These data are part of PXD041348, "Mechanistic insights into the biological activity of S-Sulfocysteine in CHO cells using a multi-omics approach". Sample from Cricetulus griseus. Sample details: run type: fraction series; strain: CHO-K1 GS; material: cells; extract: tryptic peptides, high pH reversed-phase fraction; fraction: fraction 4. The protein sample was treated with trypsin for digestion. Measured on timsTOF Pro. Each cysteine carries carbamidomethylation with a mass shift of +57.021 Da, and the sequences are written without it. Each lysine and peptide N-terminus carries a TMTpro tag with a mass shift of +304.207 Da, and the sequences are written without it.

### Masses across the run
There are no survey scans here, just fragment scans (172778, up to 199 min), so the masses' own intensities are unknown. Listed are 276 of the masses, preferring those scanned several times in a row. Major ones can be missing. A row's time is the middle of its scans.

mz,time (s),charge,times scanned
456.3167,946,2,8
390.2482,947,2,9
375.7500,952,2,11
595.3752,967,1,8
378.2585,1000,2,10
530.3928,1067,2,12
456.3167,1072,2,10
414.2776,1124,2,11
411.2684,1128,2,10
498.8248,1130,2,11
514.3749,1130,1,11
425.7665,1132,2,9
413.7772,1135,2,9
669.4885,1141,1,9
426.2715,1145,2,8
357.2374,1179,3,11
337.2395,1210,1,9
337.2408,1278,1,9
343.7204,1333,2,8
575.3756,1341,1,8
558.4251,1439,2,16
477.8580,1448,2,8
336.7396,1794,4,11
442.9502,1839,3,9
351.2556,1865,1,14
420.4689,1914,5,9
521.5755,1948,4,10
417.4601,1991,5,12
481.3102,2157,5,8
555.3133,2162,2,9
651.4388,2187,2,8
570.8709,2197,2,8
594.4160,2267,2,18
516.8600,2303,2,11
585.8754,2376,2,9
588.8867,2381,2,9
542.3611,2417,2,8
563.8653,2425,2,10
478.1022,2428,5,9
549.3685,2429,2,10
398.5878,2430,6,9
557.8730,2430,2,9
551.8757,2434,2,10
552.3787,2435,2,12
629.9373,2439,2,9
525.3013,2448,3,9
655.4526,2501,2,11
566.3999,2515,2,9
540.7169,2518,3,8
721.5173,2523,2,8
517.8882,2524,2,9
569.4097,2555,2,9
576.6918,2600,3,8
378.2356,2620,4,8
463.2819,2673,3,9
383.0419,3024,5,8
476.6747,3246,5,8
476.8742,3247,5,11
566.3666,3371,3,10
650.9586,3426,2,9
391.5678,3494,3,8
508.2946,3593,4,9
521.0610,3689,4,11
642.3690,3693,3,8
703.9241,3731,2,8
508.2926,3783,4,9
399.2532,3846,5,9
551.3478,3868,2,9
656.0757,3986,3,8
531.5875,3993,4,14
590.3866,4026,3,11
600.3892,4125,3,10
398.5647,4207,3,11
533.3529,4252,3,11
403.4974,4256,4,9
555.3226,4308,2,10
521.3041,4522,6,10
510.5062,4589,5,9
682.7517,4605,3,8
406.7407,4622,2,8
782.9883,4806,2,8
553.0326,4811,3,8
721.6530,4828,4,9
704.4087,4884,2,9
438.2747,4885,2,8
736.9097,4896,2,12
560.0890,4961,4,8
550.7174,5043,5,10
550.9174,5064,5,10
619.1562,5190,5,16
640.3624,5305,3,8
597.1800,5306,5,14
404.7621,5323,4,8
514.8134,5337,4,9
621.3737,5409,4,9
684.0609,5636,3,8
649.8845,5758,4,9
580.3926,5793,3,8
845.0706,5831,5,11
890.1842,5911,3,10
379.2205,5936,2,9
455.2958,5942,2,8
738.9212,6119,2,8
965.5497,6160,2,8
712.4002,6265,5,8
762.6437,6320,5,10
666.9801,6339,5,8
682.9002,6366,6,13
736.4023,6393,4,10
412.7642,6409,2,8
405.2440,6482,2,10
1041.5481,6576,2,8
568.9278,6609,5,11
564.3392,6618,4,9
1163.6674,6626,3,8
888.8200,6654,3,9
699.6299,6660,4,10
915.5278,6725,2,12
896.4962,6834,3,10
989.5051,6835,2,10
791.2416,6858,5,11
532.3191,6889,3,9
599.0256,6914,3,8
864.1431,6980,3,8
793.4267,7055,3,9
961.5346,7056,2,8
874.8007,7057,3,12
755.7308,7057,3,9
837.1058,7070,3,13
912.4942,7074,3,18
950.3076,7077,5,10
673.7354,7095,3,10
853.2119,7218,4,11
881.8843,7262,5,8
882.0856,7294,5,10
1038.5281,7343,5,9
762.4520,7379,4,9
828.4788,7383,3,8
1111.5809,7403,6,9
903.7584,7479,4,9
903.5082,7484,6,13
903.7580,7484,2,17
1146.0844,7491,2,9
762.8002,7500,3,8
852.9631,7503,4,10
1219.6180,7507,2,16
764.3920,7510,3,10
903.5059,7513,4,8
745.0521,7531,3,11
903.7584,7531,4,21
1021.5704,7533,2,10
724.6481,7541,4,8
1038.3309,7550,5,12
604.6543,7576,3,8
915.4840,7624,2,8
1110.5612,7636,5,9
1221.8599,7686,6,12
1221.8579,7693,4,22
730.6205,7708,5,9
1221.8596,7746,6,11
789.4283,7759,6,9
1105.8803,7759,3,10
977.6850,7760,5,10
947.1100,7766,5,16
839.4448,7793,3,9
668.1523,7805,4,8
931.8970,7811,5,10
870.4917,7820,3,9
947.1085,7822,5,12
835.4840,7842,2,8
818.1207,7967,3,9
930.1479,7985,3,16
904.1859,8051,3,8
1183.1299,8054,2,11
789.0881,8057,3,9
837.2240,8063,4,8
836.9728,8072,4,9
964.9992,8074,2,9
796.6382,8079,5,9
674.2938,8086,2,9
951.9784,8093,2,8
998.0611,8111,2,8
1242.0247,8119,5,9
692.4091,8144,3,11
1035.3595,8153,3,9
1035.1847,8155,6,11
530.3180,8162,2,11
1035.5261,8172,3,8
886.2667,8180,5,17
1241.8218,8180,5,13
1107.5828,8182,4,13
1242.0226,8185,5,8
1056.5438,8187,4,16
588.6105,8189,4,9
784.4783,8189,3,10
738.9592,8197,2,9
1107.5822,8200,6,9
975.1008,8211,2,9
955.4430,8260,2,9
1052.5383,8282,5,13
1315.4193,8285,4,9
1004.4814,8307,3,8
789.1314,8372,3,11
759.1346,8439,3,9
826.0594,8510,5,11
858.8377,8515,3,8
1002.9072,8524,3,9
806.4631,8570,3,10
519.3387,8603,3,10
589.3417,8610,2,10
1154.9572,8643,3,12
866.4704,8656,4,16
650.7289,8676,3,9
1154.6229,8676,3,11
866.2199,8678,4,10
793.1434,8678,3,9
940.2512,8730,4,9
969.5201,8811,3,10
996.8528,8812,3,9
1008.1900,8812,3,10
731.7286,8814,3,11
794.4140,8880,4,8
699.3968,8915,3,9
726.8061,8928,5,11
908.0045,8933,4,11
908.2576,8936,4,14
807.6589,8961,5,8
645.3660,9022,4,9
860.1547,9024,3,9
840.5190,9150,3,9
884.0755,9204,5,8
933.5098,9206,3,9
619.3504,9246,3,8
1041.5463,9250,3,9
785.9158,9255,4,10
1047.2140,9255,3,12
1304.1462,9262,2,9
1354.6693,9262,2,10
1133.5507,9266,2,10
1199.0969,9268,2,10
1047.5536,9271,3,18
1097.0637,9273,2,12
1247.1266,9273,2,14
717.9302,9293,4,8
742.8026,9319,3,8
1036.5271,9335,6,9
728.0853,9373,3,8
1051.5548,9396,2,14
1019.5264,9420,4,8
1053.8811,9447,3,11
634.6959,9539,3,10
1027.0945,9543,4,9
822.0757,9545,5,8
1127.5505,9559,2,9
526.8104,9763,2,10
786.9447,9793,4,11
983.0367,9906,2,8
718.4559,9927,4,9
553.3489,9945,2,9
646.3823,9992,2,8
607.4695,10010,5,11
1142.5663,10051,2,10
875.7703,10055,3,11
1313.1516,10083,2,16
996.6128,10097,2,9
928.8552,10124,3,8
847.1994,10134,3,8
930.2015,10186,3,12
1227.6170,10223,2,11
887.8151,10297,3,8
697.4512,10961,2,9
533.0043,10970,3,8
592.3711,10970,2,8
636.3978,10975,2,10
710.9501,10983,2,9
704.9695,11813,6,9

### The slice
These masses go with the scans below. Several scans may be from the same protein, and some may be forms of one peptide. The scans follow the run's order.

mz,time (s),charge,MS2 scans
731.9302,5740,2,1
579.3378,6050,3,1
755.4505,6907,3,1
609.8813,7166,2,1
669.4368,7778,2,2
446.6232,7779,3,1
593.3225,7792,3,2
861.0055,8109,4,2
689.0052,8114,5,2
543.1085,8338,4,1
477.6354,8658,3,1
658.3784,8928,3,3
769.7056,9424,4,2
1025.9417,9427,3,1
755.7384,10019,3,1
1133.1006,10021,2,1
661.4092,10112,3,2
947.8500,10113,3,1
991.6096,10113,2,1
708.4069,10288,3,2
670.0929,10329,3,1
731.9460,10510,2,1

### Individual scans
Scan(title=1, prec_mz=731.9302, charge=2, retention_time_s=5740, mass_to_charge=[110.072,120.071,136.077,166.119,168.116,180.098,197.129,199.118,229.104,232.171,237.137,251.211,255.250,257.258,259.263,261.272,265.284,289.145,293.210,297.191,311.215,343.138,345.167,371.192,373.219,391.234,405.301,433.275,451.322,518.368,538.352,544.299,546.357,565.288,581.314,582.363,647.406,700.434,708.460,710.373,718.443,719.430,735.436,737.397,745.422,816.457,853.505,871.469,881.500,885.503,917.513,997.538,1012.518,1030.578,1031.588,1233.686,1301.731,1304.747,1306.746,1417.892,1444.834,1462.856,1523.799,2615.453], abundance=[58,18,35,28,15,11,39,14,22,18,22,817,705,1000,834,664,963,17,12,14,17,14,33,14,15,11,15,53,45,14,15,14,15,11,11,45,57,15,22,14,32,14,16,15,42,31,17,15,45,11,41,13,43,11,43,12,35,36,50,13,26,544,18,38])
Fragment assignments:
- 451.322: y1
- 582.363: y2
- 745.422: y3
- 816.457: y4
- 917.513: y5
- 1030.578: y6
- 433.275: b1
- 546.357: b2
- 647.406: b3
- 718.443: b4
- 881.500: b5
- 700.434: b4-H2O
- 518.368: a2
- 1462.856: prec
- 136.077: Imm-Y
Peptide candidates:
1) QLTAYMK [highly likely]
Source protein: Cytoplasmic dynein 1 heavy chain 1 (Dync1h1, A0A8C2QIZ6)

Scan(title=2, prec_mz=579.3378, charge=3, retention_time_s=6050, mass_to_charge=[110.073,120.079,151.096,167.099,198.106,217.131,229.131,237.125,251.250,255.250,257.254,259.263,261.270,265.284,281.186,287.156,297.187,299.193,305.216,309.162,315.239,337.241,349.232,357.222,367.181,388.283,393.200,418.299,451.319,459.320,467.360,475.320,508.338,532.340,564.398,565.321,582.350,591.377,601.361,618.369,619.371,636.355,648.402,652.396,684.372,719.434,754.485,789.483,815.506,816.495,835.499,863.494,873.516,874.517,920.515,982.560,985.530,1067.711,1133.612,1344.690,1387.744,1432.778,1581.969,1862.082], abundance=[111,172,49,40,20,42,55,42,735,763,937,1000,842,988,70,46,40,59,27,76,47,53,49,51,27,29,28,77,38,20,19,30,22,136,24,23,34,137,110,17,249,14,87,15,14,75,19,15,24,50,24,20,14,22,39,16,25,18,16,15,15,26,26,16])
Fragment assignments:
- 451.319: y1
- 508.338: y2
- 591.377: y3
- 648.402: y4
- 719.434: y5
- 816.495: y6
- 873.516: y7
- 418.299: b1
- 475.320: b2
- 532.340: b3
- 619.371: b4
- 863.494: b6
- 920.515: b7
- 601.361: b4-H2O
- 835.499: a6
- 120.079: Imm-F
- 305.216: intact tag
Peptide candidates:
1) LGGSPFGPAGT[-18.0106]GK [highly likely]
Source protein: Cytoplasmic dynein 1 heavy chain 1 (Dync1h1, A0A8C2QIZ6)

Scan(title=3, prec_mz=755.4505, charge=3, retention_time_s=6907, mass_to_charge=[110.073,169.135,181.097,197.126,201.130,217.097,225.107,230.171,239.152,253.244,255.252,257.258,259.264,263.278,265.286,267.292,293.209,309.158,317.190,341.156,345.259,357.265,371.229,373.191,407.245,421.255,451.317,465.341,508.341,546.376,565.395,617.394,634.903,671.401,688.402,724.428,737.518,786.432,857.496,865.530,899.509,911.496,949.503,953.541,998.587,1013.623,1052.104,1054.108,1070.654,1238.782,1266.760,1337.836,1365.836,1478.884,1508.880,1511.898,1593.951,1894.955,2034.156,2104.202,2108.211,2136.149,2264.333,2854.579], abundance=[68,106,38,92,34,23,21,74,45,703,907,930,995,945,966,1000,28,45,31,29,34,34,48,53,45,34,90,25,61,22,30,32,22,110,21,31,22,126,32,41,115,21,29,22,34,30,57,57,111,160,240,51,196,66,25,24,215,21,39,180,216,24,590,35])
Fragment assignments:
- 451.317: y1
- 508.341: y2
- 671.401: y3
- 786.432: y4
- 899.509: y5
- 998.587: y6
- 737.518: b1
- 1013.623: b3
- 1070.654: b4
- 1266.760: b6
- 1365.836: b7
- 1593.951: b9
- 1238.782: a6
- 1337.836: a7
- 2264.333: prec
Peptide candidates:
1) KEFGPVVIDYGK [highly likely]
Source protein: Cytoplasmic dynein 1 heavy chain 1 (Dync1h1, A0A8C2QIZ6)

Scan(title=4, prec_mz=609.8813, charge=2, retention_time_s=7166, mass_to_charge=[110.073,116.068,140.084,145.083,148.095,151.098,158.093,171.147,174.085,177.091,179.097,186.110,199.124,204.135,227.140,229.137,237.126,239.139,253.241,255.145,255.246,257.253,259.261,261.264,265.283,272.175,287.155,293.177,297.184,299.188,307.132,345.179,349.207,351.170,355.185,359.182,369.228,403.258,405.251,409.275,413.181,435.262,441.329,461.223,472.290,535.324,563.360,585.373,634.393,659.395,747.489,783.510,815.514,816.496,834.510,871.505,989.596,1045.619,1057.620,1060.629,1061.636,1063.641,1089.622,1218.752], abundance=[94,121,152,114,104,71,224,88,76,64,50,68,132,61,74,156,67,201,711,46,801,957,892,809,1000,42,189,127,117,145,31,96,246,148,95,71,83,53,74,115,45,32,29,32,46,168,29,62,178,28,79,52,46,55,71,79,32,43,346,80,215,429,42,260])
Fragment assignments:
- 272.175: y2
- 472.290: y4
- 585.373: y5
- 783.510: y7
- 535.324: b2
- 634.393: b3
- 834.510: b5
- 158.093: y1-NH3
- 255.145: y2-NH3
- 816.496: b5-H2O
- 1218.752: prec
Peptide candidates:
1) MVVLSLPR [highly likely]
Source protein: Cytoplasmic dynein 1 heavy chain 1 (Dync1h1, A0A8C2QIZ6)

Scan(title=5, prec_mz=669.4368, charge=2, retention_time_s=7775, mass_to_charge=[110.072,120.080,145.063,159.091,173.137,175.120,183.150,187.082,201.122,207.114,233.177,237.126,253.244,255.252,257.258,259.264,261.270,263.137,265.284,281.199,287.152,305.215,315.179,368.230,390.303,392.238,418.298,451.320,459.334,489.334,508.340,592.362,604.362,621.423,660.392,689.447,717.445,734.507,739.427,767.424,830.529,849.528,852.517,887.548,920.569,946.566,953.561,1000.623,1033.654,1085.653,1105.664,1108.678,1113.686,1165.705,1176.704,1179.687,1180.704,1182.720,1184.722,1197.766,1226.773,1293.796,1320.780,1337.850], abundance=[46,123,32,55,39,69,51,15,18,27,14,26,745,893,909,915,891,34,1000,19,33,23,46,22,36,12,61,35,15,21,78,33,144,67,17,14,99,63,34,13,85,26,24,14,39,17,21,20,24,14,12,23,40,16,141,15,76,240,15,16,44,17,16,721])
Fragment assignments:
- 451.320: y1
- 508.340: y2
- 621.423: y3
- 734.507: y4
- 849.528: y5
- 920.569: y6
- 418.298: b1
- 489.334: b2
- 604.362: b3
- 717.445: b4
- 830.529: b5
- 887.548: b6
- 390.303: a1
- 689.447: a4
- 305.215: intact tag
Peptide candidates:
1) LADLLGK [highly likely]
Source protein: Cytoplasmic dynein 1 heavy chain 1 (Dync1h1, A0A8C2QIZ6)

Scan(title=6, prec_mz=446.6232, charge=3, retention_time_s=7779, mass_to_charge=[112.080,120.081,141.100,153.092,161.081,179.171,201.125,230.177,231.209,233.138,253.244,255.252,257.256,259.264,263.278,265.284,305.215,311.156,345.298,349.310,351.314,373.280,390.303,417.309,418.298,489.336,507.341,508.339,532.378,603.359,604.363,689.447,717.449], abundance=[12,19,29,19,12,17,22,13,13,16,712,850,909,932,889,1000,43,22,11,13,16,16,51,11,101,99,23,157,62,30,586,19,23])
The same neutral mass as scan 5, at another charge and at about the same time. The peaks in common include scan 5's b1, b2, b3, b4 and y2.
Fragment assignments:
- 508.339: y2
- 418.298: b1
- 489.336: b2
- 604.363: b3
- 717.449: b4
- 390.303: a1
- 305.215: intact tag
Peptide candidates:
1) LADLLGK [highly likely]
Source protein: Cytoplasmic dynein 1 heavy chain 1 (Dync1h1, A0A8C2QIZ6)

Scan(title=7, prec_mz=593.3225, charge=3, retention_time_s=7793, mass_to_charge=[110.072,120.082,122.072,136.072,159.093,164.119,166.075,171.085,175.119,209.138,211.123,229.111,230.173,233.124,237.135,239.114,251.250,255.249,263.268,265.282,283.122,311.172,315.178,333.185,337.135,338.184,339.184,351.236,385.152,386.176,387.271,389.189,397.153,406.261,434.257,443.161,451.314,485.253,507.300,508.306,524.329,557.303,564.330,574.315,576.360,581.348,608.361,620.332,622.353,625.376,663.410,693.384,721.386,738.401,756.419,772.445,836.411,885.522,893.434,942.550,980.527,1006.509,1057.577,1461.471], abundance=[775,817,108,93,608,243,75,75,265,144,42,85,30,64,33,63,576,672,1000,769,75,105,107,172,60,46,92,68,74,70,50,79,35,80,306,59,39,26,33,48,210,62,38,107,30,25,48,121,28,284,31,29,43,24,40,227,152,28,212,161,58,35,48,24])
Fragment assignments:
- 175.119: y1
- 387.271: y3
- 524.329: y4
- 625.376: y5
- 772.445: y6
- 885.522: y7
- 942.550: y8
- 1057.577: y9
- 434.257: b1
- 620.332: b2
- 721.386: b3
- 836.411: b4
- 893.434: b5
- 1006.509: b6
- 507.300: y4-NH3
- 406.261: a1
- 693.384: a3
- 209.138: internal-HV-CO
- 237.135: internal-HV
- 239.114: internal-TH
- 338.184: internal-THV
- 485.253: internal-FTHV
- 110.072: Imm-H
- 120.082: Imm-F
- 159.093: Imm-W
Peptide candidates:
1) EWTDGLFTHVLR [almost certain]
Source protein: Cytoplasmic dynein 1 heavy chain 1 (Dync1h1, A0A8C2QIZ6)

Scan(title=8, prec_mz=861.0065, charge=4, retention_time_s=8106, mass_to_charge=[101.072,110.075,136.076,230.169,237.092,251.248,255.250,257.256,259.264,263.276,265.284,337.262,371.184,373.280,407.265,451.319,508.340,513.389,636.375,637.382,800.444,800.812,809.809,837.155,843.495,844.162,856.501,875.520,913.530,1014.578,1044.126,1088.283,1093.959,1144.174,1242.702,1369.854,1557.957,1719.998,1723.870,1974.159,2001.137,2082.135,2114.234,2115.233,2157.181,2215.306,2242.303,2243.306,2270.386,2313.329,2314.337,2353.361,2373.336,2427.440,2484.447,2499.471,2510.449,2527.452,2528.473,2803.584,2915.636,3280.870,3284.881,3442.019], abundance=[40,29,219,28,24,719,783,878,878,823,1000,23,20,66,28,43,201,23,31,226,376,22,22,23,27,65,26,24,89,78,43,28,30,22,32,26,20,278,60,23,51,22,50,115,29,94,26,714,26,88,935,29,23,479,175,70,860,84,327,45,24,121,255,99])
Fragment assignments:
- 451.319: y1
- 508.340: y2
- 637.382: y3
- 800.444: y4
- 913.530: y5
- 1014.578: y6
- 2115.233: b14
- 2243.306: b15
- 2314.337: b16
- 2427.440: b17
- 809.809: b17^3+
- 2528.473: b18
- 843.495: b18^3+
- 1557.957: b9-H2O
- 2510.449: b18-H2O
- 2915.636: b21-H2O
- 2215.306: a15
- 856.501: prec-H2O^4+
- 101.072: Imm-Q
- 136.076: Imm-Y
Peptide candidates:
1) TKPVTGNLRPEEALQALTIYEGK [highly likely]
Source protein: Cytoplasmic dynein 1 heavy chain 1 (Dync1h1, A0A8C2QIZ6)

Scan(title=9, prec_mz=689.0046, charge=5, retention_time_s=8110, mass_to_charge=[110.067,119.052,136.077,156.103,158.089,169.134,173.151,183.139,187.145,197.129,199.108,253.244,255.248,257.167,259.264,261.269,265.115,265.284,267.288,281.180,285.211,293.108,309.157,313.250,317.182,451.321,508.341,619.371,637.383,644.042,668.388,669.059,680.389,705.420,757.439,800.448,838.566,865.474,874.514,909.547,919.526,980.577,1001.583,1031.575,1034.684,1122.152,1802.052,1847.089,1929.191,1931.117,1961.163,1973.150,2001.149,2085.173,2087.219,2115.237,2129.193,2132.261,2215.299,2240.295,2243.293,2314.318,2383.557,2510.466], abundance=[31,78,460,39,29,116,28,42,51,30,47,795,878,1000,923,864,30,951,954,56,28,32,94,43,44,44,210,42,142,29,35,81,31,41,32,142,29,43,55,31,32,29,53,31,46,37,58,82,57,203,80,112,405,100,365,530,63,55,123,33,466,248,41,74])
The same neutral mass as scan 8, in a different charge state and at about the same time. Recurring here: scan 8's b14, b15, b16, y1, y2, y3 and y4.
Fragment assignments:
- 451.321: y1
- 508.341: y2
- 637.383: y3
- 800.448: y4
- 838.566: b2
- 1034.684: b4
- 1931.117: b12
- 1001.583: b13^2+
- 2115.237: b14
- 2243.293: b15
- 1122.152: b15^2+
- 2314.318: b16
- 619.371: y3-H2O
- 2510.466: b18-H2O
- 2215.299: a15
- 136.077: Imm-Y
Peptide candidates:
1) TKPVTGNLRPEEALQALTIYEGK [almost certain]
Source protein: Cytoplasmic dynein 1 heavy chain 1 (Dync1h1, A0A8C2QIZ6)

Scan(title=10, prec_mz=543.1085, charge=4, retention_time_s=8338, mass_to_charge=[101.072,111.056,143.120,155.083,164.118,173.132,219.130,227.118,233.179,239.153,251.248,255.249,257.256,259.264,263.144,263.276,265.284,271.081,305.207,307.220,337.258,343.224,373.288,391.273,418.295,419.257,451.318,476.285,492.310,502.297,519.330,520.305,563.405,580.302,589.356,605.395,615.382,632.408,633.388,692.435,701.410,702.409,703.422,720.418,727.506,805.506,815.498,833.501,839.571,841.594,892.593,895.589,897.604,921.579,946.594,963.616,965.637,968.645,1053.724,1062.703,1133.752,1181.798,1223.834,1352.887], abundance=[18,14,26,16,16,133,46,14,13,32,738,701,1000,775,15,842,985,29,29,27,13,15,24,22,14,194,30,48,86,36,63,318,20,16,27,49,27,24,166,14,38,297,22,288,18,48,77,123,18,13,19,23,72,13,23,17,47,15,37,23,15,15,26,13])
Fragment assignments:
- 451.318: y1
- 1053.724: y4
- 1223.834: y6
- 419.257: b1
- 520.305: b2
- 633.388: b3
- 720.418: b4
- 833.501: b5
- 946.594: b6
- 502.297: b2-H2O
- 615.382: b3-H2O
- 702.409: b4-H2O
- 815.498: b5-H2O
- 492.310: a2
- 605.395: a3
- 805.506: a5
Peptide candidates:
1) NTISLLVAGLKK [almost certain]
Source protein: Cytoplasmic dynein 1 heavy chain 1 (Dync1h1, A0A8C2QIZ6)

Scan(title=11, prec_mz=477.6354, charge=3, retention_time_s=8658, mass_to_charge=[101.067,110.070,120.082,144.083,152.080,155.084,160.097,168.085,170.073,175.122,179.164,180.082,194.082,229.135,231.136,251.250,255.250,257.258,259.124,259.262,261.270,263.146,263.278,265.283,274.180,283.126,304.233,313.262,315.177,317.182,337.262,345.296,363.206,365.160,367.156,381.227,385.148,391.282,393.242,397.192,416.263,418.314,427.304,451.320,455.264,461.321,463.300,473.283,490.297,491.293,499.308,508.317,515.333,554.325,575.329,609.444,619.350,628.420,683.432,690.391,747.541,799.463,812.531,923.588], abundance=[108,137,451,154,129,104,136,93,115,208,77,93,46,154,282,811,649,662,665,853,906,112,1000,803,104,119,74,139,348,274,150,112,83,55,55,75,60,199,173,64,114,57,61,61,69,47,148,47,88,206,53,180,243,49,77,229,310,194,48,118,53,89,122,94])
Fragment assignments:
- 175.122: y1
- 416.263: y3
- 515.333: y4
- 628.420: y5
- 812.531: y7
- 491.293: b1
- 619.350: b2
- 690.391: b3
- 463.300: a1
Peptide candidates:
1) WQALLVQIR [highly likely]
Source protein: Cytoplasmic dynein 1 heavy chain 1 (Dync1h1, A0A8C2QIZ6)

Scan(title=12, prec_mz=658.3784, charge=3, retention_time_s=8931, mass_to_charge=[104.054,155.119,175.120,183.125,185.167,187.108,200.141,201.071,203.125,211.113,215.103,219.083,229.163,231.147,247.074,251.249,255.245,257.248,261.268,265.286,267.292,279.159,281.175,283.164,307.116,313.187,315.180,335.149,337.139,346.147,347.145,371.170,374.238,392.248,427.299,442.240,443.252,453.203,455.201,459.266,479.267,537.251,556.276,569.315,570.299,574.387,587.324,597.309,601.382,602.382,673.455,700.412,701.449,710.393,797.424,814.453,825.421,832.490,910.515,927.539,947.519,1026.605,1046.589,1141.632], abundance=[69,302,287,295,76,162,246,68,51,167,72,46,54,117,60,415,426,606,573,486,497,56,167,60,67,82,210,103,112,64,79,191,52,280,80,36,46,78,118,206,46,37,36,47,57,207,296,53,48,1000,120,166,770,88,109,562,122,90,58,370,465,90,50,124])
Fragment assignments:
- 175.120: y1
- 459.266: y4
- 587.324: y5
- 700.412: y6
- 814.453: y7
- 927.539: y8
- 1026.605: y9
- 1141.632: y10
- 392.248: b1
- 602.382: b3
- 701.449: b4
- 832.490: b5
- 947.519: b6
- 1046.589: b7
- 442.240: y4-NH3
- 570.299: y5-NH3
- 797.424: y7-NH3
- 910.515: y8-NH3
- 574.387: a3
- 673.455: a4
- 187.108: internal-DV-CO
- 215.103: internal-DV
- 247.074: internal-MD
- 556.276: internal-PLVMD
- 104.054: Imm-M
Peptide candidates:
1) SPLVMDVLNIQGVQR [almost certain]
Source protein: Cytoplasmic dynein 1 heavy chain 1 (Dync1h1, A0A8C2QIZ6)

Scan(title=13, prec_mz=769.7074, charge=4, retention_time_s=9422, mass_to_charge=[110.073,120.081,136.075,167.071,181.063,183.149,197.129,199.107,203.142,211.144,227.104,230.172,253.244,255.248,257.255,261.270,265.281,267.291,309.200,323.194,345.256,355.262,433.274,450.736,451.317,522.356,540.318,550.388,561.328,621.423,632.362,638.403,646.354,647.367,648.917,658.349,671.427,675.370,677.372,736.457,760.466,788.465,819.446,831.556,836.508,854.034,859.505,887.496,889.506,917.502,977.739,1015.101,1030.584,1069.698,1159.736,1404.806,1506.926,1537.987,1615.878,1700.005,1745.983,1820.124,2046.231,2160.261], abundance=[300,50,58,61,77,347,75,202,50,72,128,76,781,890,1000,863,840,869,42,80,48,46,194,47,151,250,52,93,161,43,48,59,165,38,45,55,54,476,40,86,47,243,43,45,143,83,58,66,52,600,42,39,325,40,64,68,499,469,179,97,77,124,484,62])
Fragment assignments:
- 451.317: y1
- 522.356: y2
- 621.423: y3
- 836.508: y5
- 1159.736: y8
- 1506.926: y11
- 854.034: y13^2+
- 1820.124: y14
- 2046.231: y16
- 433.274: b1
- 561.328: b2
- 675.370: b3
- 788.465: b4
- 917.502: b5
- 1030.584: b6
- 1015.101: y16-NH3^2+
- 658.349: b3-NH3
- 647.367: a3
- 760.466: a4
- 889.506: a5
- 671.427: internal-PIHPII
- 110.073: Imm-H
Peptide candidates:
1) QQNIEIPEISLPIHPIITNVAK [almost certain]
Source protein: Cytoplasmic dynein 1 heavy chain 1 (Dync1h1, A0A8C2QIZ6)

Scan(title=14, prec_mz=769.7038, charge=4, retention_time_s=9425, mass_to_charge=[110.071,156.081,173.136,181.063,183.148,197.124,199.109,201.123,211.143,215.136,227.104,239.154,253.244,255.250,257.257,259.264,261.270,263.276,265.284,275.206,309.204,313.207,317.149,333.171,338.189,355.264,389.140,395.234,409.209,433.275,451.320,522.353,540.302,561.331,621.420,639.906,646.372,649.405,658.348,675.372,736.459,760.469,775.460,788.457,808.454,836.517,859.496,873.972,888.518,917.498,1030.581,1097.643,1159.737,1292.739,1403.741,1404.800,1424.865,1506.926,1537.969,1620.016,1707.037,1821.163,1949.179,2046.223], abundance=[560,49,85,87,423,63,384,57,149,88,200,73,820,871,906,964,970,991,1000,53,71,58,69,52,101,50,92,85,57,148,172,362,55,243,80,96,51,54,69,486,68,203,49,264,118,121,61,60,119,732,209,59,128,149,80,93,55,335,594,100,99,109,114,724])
Same precursor as scan 13 and at about the same time. The peaks in common include that scan's b6, y1, y2, y3, y5, y8, y11 and y16.
Fragment assignments:
- 451.320: y1
- 522.353: y2
- 621.420: y3
- 836.517: y5
- 1159.737: y8
- 1506.926: y11
- 1620.016: y12
- 1707.037: y13
- 1949.179: y15
- 2046.223: y16
- 433.275: b1
- 561.331: b2
- 675.372: b3
- 788.457: b4
- 917.498: b5
- 1030.581: b6
- 658.348: b3-NH3
- 540.302: internal-PEISL
- 110.071: Imm-H
Peptide candidates:
1) QQNIEIPEISLPIHPIITNVAK [almost certain]
Source protein: Cytoplasmic dynein 1 heavy chain 1 (Dync1h1, A0A8C2QIZ6)

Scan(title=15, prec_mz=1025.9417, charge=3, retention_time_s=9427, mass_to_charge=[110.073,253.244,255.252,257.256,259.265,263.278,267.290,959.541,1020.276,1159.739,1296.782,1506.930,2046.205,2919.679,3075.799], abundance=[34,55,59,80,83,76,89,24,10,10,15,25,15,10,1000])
The same neutral mass as scan 13, at another charge and at about the same time. Shared peaks include that scan's y8, y11 and y16.
Fragment assignments:
- 1159.739: y8
- 1296.782: y9
- 1506.930: y11
- 2046.205: y16
- 1020.276: prec-NH3^3+
- 3075.799: prec
- 110.073: Imm-H
Peptide candidates:
1) QQNIEIPEISLPIHPIITNVAK [about even]
Source protein: Cytoplasmic dynein 1 heavy chain 1 (Dync1h1, A0A8C2QIZ6), if the peptide is right

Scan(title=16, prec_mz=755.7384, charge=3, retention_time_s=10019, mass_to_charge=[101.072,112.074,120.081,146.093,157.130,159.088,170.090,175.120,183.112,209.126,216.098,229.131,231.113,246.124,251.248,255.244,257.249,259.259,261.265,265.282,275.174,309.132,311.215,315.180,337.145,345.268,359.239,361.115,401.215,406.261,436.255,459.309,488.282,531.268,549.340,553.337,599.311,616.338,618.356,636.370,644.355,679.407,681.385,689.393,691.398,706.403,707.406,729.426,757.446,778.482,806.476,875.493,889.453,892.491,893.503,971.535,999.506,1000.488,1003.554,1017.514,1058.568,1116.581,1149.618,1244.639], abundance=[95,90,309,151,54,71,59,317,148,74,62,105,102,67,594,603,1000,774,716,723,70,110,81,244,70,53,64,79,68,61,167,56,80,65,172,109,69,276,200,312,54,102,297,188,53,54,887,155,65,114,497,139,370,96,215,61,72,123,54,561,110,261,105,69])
Fragment assignments:
- 175.120: y1
- 359.239: y3
- 488.282: y4
- 616.338: y5
- 729.426: y6
- 889.453: y7
- 1017.514: y8
- 1116.581: y9
- 1244.639: y10
- 436.255: b1
- 549.340: b2
- 636.370: b3
- 707.406: b4
- 806.476: b5
- 893.503: b6
- 1149.618: b8
- 599.311: y5-NH3
- 999.506: y8-H2O
- 1000.488: y8-NH3
- 618.356: b3-H2O
- 689.393: b4-H2O
- 875.493: b6-H2O
- 1003.554: b7-H2O
- 778.482: a5
- 216.098: internal-SQ
- 101.072: Imm-Q
Peptide candidates:
1) MLSAVSQQVQCIQEALR [almost certain]
Source protein: Cytoplasmic dynein 1 heavy chain 1 (Dync1h1, A0A8C2QIZ6)

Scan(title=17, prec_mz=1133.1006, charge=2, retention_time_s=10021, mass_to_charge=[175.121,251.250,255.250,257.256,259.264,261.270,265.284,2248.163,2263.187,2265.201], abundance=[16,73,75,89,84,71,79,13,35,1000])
Fragment assignments:
- 175.121: y1
- 2265.201: prec
Peptide candidates:
1) MLSAVSQQVQCIQEALR [about even]
Source protein: Cytoplasmic dynein 1 heavy chain 1 (Dync1h1, A0A8C2QIZ6), if the peptide is right

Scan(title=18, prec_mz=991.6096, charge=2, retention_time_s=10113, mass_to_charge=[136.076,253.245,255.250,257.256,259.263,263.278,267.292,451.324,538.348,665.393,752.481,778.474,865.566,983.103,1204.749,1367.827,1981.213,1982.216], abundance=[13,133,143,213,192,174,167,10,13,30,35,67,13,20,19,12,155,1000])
Fragment assignments:
- 451.324: y1
- 538.348: y2
- 752.481: y4
- 865.566: y5
- 1204.749: y8
- 665.393: b3
- 778.474: b4
- 983.103: prec-NH3^2+
- 1982.216: prec
Peptide candidates:
1) VNFLPEIITLSK [highly likely]
Source protein: Cytoplasmic dynein 1 heavy chain 1 (Dync1h1, A0A8C2QIZ6)

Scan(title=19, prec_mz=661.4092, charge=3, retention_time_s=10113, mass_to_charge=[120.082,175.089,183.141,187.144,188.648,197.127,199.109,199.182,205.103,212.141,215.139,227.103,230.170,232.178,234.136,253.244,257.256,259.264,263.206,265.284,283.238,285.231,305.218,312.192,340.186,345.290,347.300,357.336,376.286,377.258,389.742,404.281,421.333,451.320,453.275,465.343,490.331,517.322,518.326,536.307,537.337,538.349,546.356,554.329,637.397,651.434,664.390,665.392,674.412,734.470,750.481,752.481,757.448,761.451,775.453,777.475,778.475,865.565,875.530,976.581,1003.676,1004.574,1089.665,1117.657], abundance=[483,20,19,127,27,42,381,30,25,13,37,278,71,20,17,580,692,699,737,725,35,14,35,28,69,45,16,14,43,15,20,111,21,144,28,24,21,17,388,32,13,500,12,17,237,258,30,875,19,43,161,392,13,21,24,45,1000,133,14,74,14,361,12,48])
Same neutral mass as scan 18, at another charge and at about the same time. The peaks in common include scan 18's b3, b4, y1, y2, y4 and y5.
Fragment assignments:
- 451.320: y1
- 538.349: y2
- 651.434: y3
- 752.481: y4
- 865.565: y5
- 404.281: b1
- 518.326: b2
- 665.392: b3
- 778.475: b4
- 875.530: b5
- 1004.574: b6
- 1117.657: b7
- 734.470: y4-H2O
- 761.451: b4-NH3
- 376.286: a1
- 490.331: a2
- 637.397: a3
- 750.481: a4
- 976.581: a6
- 1089.665: a7
- 187.144: internal-IT-CO
- 197.127: internal-IT-H2O
- 199.109: internal-PE-CO
- 215.139: internal-IT
- 227.103: internal-PE
- 340.186: internal-LPE
- 120.082: Imm-F
Peptide candidates:
1) VNFLPEIITLSK [almost certain]
Source protein: Cytoplasmic dynein 1 heavy chain 1 (Dync1h1, A0A8C2QIZ6)

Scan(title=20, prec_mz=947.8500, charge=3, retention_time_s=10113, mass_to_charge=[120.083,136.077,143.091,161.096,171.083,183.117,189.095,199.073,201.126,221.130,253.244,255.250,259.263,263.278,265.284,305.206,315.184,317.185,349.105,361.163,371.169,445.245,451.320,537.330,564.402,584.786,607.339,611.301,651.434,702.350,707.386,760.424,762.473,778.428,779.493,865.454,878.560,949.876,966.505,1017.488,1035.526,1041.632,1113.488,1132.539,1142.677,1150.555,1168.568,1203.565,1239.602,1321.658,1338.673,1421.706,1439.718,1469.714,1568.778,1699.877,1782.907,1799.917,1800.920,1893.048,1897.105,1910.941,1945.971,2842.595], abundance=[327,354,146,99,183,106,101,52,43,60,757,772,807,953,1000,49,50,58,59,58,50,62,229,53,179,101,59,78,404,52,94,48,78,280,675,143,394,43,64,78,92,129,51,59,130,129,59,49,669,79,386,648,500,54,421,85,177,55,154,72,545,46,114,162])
Fragment assignments:
- 451.320: y1
- 564.402: y2
- 651.434: y3
- 779.493: y4
- 878.560: y5
- 1041.632: y6
- 1142.677: y7
- 707.386: b4
- 778.428: b5
- 865.454: b6
- 966.505: b7
- 1168.568: b9
- 1239.602: b10
- 1338.673: b11
- 1439.718: b12
- 1699.877: b14
- 1800.920: b15
- 762.473: y4-NH3
- 760.424: b5-H2O
- 1035.526: b8-H2O
- 1150.555: b9-H2O
- 1421.706: b12-H2O
- 1568.778: b13-H2O
- 1782.907: b15-H2O
- 1945.971: b16-H2O
- 120.083: Imm-F
- 136.077: Imm-Y
Peptide candidates:
1) SVDTASTSDAVTFITYVQSLK [almost certain]
Source protein: Cytoplasmic dynein 1 heavy chain 1 (Dync1h1, A0A8C2QIZ6)

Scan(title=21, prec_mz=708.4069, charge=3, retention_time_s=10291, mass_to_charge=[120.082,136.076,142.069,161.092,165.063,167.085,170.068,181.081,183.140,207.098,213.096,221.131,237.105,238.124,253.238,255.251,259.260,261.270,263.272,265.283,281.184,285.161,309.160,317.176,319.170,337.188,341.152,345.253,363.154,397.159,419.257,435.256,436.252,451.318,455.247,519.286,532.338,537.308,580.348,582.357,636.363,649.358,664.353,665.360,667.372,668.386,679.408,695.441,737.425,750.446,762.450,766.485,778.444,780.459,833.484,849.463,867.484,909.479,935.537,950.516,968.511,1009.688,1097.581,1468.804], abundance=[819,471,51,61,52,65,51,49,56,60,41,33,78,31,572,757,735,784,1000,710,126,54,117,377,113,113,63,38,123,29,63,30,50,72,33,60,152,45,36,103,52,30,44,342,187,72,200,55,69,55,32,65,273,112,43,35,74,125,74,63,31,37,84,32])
Fragment assignments:
- 451.318: y1
- 582.357: y2
- 695.441: y3
- 766.485: y4
- 580.348: b2
- 667.372: b3
- 780.459: b4
- 867.484: b5
- 1097.581: b7
- 649.358: b3-H2O
- 762.450: b4-H2O
- 849.463: b5-H2O
- 950.516: b6-H2O
- 120.082: Imm-F
Peptide candidates:
1) FQSISTEFLALMK [almost certain]
Source protein: Cytoplasmic dynein 1 heavy chain 1 (Dync1h1, A0A8C2QIZ6)

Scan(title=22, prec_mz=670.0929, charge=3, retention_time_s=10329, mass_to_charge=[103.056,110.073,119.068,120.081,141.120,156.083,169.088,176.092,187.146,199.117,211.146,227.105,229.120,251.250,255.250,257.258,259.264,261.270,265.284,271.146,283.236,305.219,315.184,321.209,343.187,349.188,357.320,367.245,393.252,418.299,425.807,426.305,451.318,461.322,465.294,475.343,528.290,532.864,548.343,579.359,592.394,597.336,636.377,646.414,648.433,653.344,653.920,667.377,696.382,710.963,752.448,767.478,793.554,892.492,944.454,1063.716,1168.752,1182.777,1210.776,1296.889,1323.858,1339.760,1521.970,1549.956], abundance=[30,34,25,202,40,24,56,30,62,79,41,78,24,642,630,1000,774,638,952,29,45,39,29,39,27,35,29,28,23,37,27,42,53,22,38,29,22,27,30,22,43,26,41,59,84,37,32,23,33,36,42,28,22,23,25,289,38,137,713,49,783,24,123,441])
Fragment assignments:
- 418.299: b1
- 425.807: b2^2+
- 475.343: b3^2+
- 1063.716: b4
- 1210.776: b5
- 1323.858: b6
- 710.963: b7^2+
- 1549.956: b8
- 653.920: b6-NH3^2+
- 1521.970: a8
- 120.081: Imm-F
Peptide candidates:
1) LKVNFLPEIITL [almost certain]
Source protein: Cytoplasmic dynein 1 heavy chain 1 (Dync1h1, A0A8C2QIZ6)

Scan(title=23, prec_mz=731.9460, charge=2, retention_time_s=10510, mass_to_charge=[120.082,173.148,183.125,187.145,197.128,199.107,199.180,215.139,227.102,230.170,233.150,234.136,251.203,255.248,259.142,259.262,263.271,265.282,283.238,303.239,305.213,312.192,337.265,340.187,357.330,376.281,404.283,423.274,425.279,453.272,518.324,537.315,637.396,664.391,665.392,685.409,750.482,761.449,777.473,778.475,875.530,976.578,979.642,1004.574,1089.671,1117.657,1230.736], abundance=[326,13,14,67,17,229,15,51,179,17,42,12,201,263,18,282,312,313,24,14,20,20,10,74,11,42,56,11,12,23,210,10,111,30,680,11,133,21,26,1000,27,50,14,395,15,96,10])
Relative to scan 18, this peptide measures about 519.33 Da lighter. Shared peaks include scan 18's b3 and b4. Shifted by that mass: scan 18's y4 to 233.150 (y2 here), y8 to 685.409 (y6 here).
Fragment assignments:
- 233.150: y2
- 685.409: y6
- 404.283: b1
- 518.324: b2
- 665.392: b3
- 778.475: b4
- 875.530: b5
- 1004.574: b6
- 1117.657: b7
- 1230.736: b8
- 215.139: y2-H2O
- 761.449: b4-NH3
- 376.281: a1
- 637.396: a3
- 750.482: a4
- 976.578: a6
- 199.107: internal-PE-CO
- 227.102: internal-PE
- 340.187: internal-LPE
- 453.272: internal-LPEI
- 120.082: Imm-F
- 305.213: intact tag
Peptide candidates:
1) VNFLPEIITL [almost certain]
Source protein: Cytoplasmic dynein 1 heavy chain 1 (Dync1h1, A0A8C2QIZ6)

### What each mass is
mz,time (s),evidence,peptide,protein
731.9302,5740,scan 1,QLTAYMK,Dync1h1
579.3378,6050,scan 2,LGGSPFGPAGT[-18.0106]GK,Dync1h1
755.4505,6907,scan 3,KEFGPVVIDYGK,Dync1h1
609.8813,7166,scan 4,MVVLSLPR,Dync1h1
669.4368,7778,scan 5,LADLLGK,Dync1h1
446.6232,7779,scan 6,LADLLGK,Dync1h1
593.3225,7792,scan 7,EWTDGLFTHVLR,Dync1h1
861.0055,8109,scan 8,TKPVTGNLRPEEALQALTIYEGK,Dync1h1
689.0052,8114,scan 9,TKPVTGNLRPEEALQALTIYEGK,Dync1h1
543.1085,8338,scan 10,NTISLLVAGLKK,Dync1h1
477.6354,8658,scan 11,WQALLVQIR,Dync1h1
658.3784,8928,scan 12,SPLVMDVLNIQGVQR,Dync1h1
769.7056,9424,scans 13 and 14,QQNIEIPEISLPIHPIITNVAK,Dync1h1
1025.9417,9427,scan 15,QQNIEIPEISLPIHPIITNVAK (uncertain),"Dync1h1, if the peptide is right"
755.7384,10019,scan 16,MLSAVSQQVQCIQEALR,Dync1h1
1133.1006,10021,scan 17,MLSAVSQQVQCIQEALR (uncertain),"Dync1h1, if the peptide is right"
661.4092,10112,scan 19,VNFLPEIITLSK,Dync1h1
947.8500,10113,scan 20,SVDTASTSDAVTFITYVQSLK,Dync1h1
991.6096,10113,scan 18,VNFLPEIITLSK,Dync1h1
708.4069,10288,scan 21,FQSISTEFLALMK,Dync1h1
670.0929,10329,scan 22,LKVNFLPEIITL,Dync1h1
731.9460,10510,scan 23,VNFLPEIITL,Dync1h1

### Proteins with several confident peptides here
- Scans 1, 2, 3, 4, 5, 6, 7, 8, 9, 10, 11, 12, 13, 14, 16, 18, 19, 20, 21, 22 and 23: 17 peptides of Cytoplasmic dynein 1 heavy chain 1 (Dync1h1, A0A8C2QIZ6). These scans cover residues 201-222, 661-667, 739-752, 803-814, 995-1002, 1083-1091, 1104-1115, 1161-1181, 1268-1290, 1572-1584, 1589-1603, 1608-1614, 1904-1916, 1971-1987 and 2278-2289 of its 4650 residues. Scans 15 and 17 may belong here too.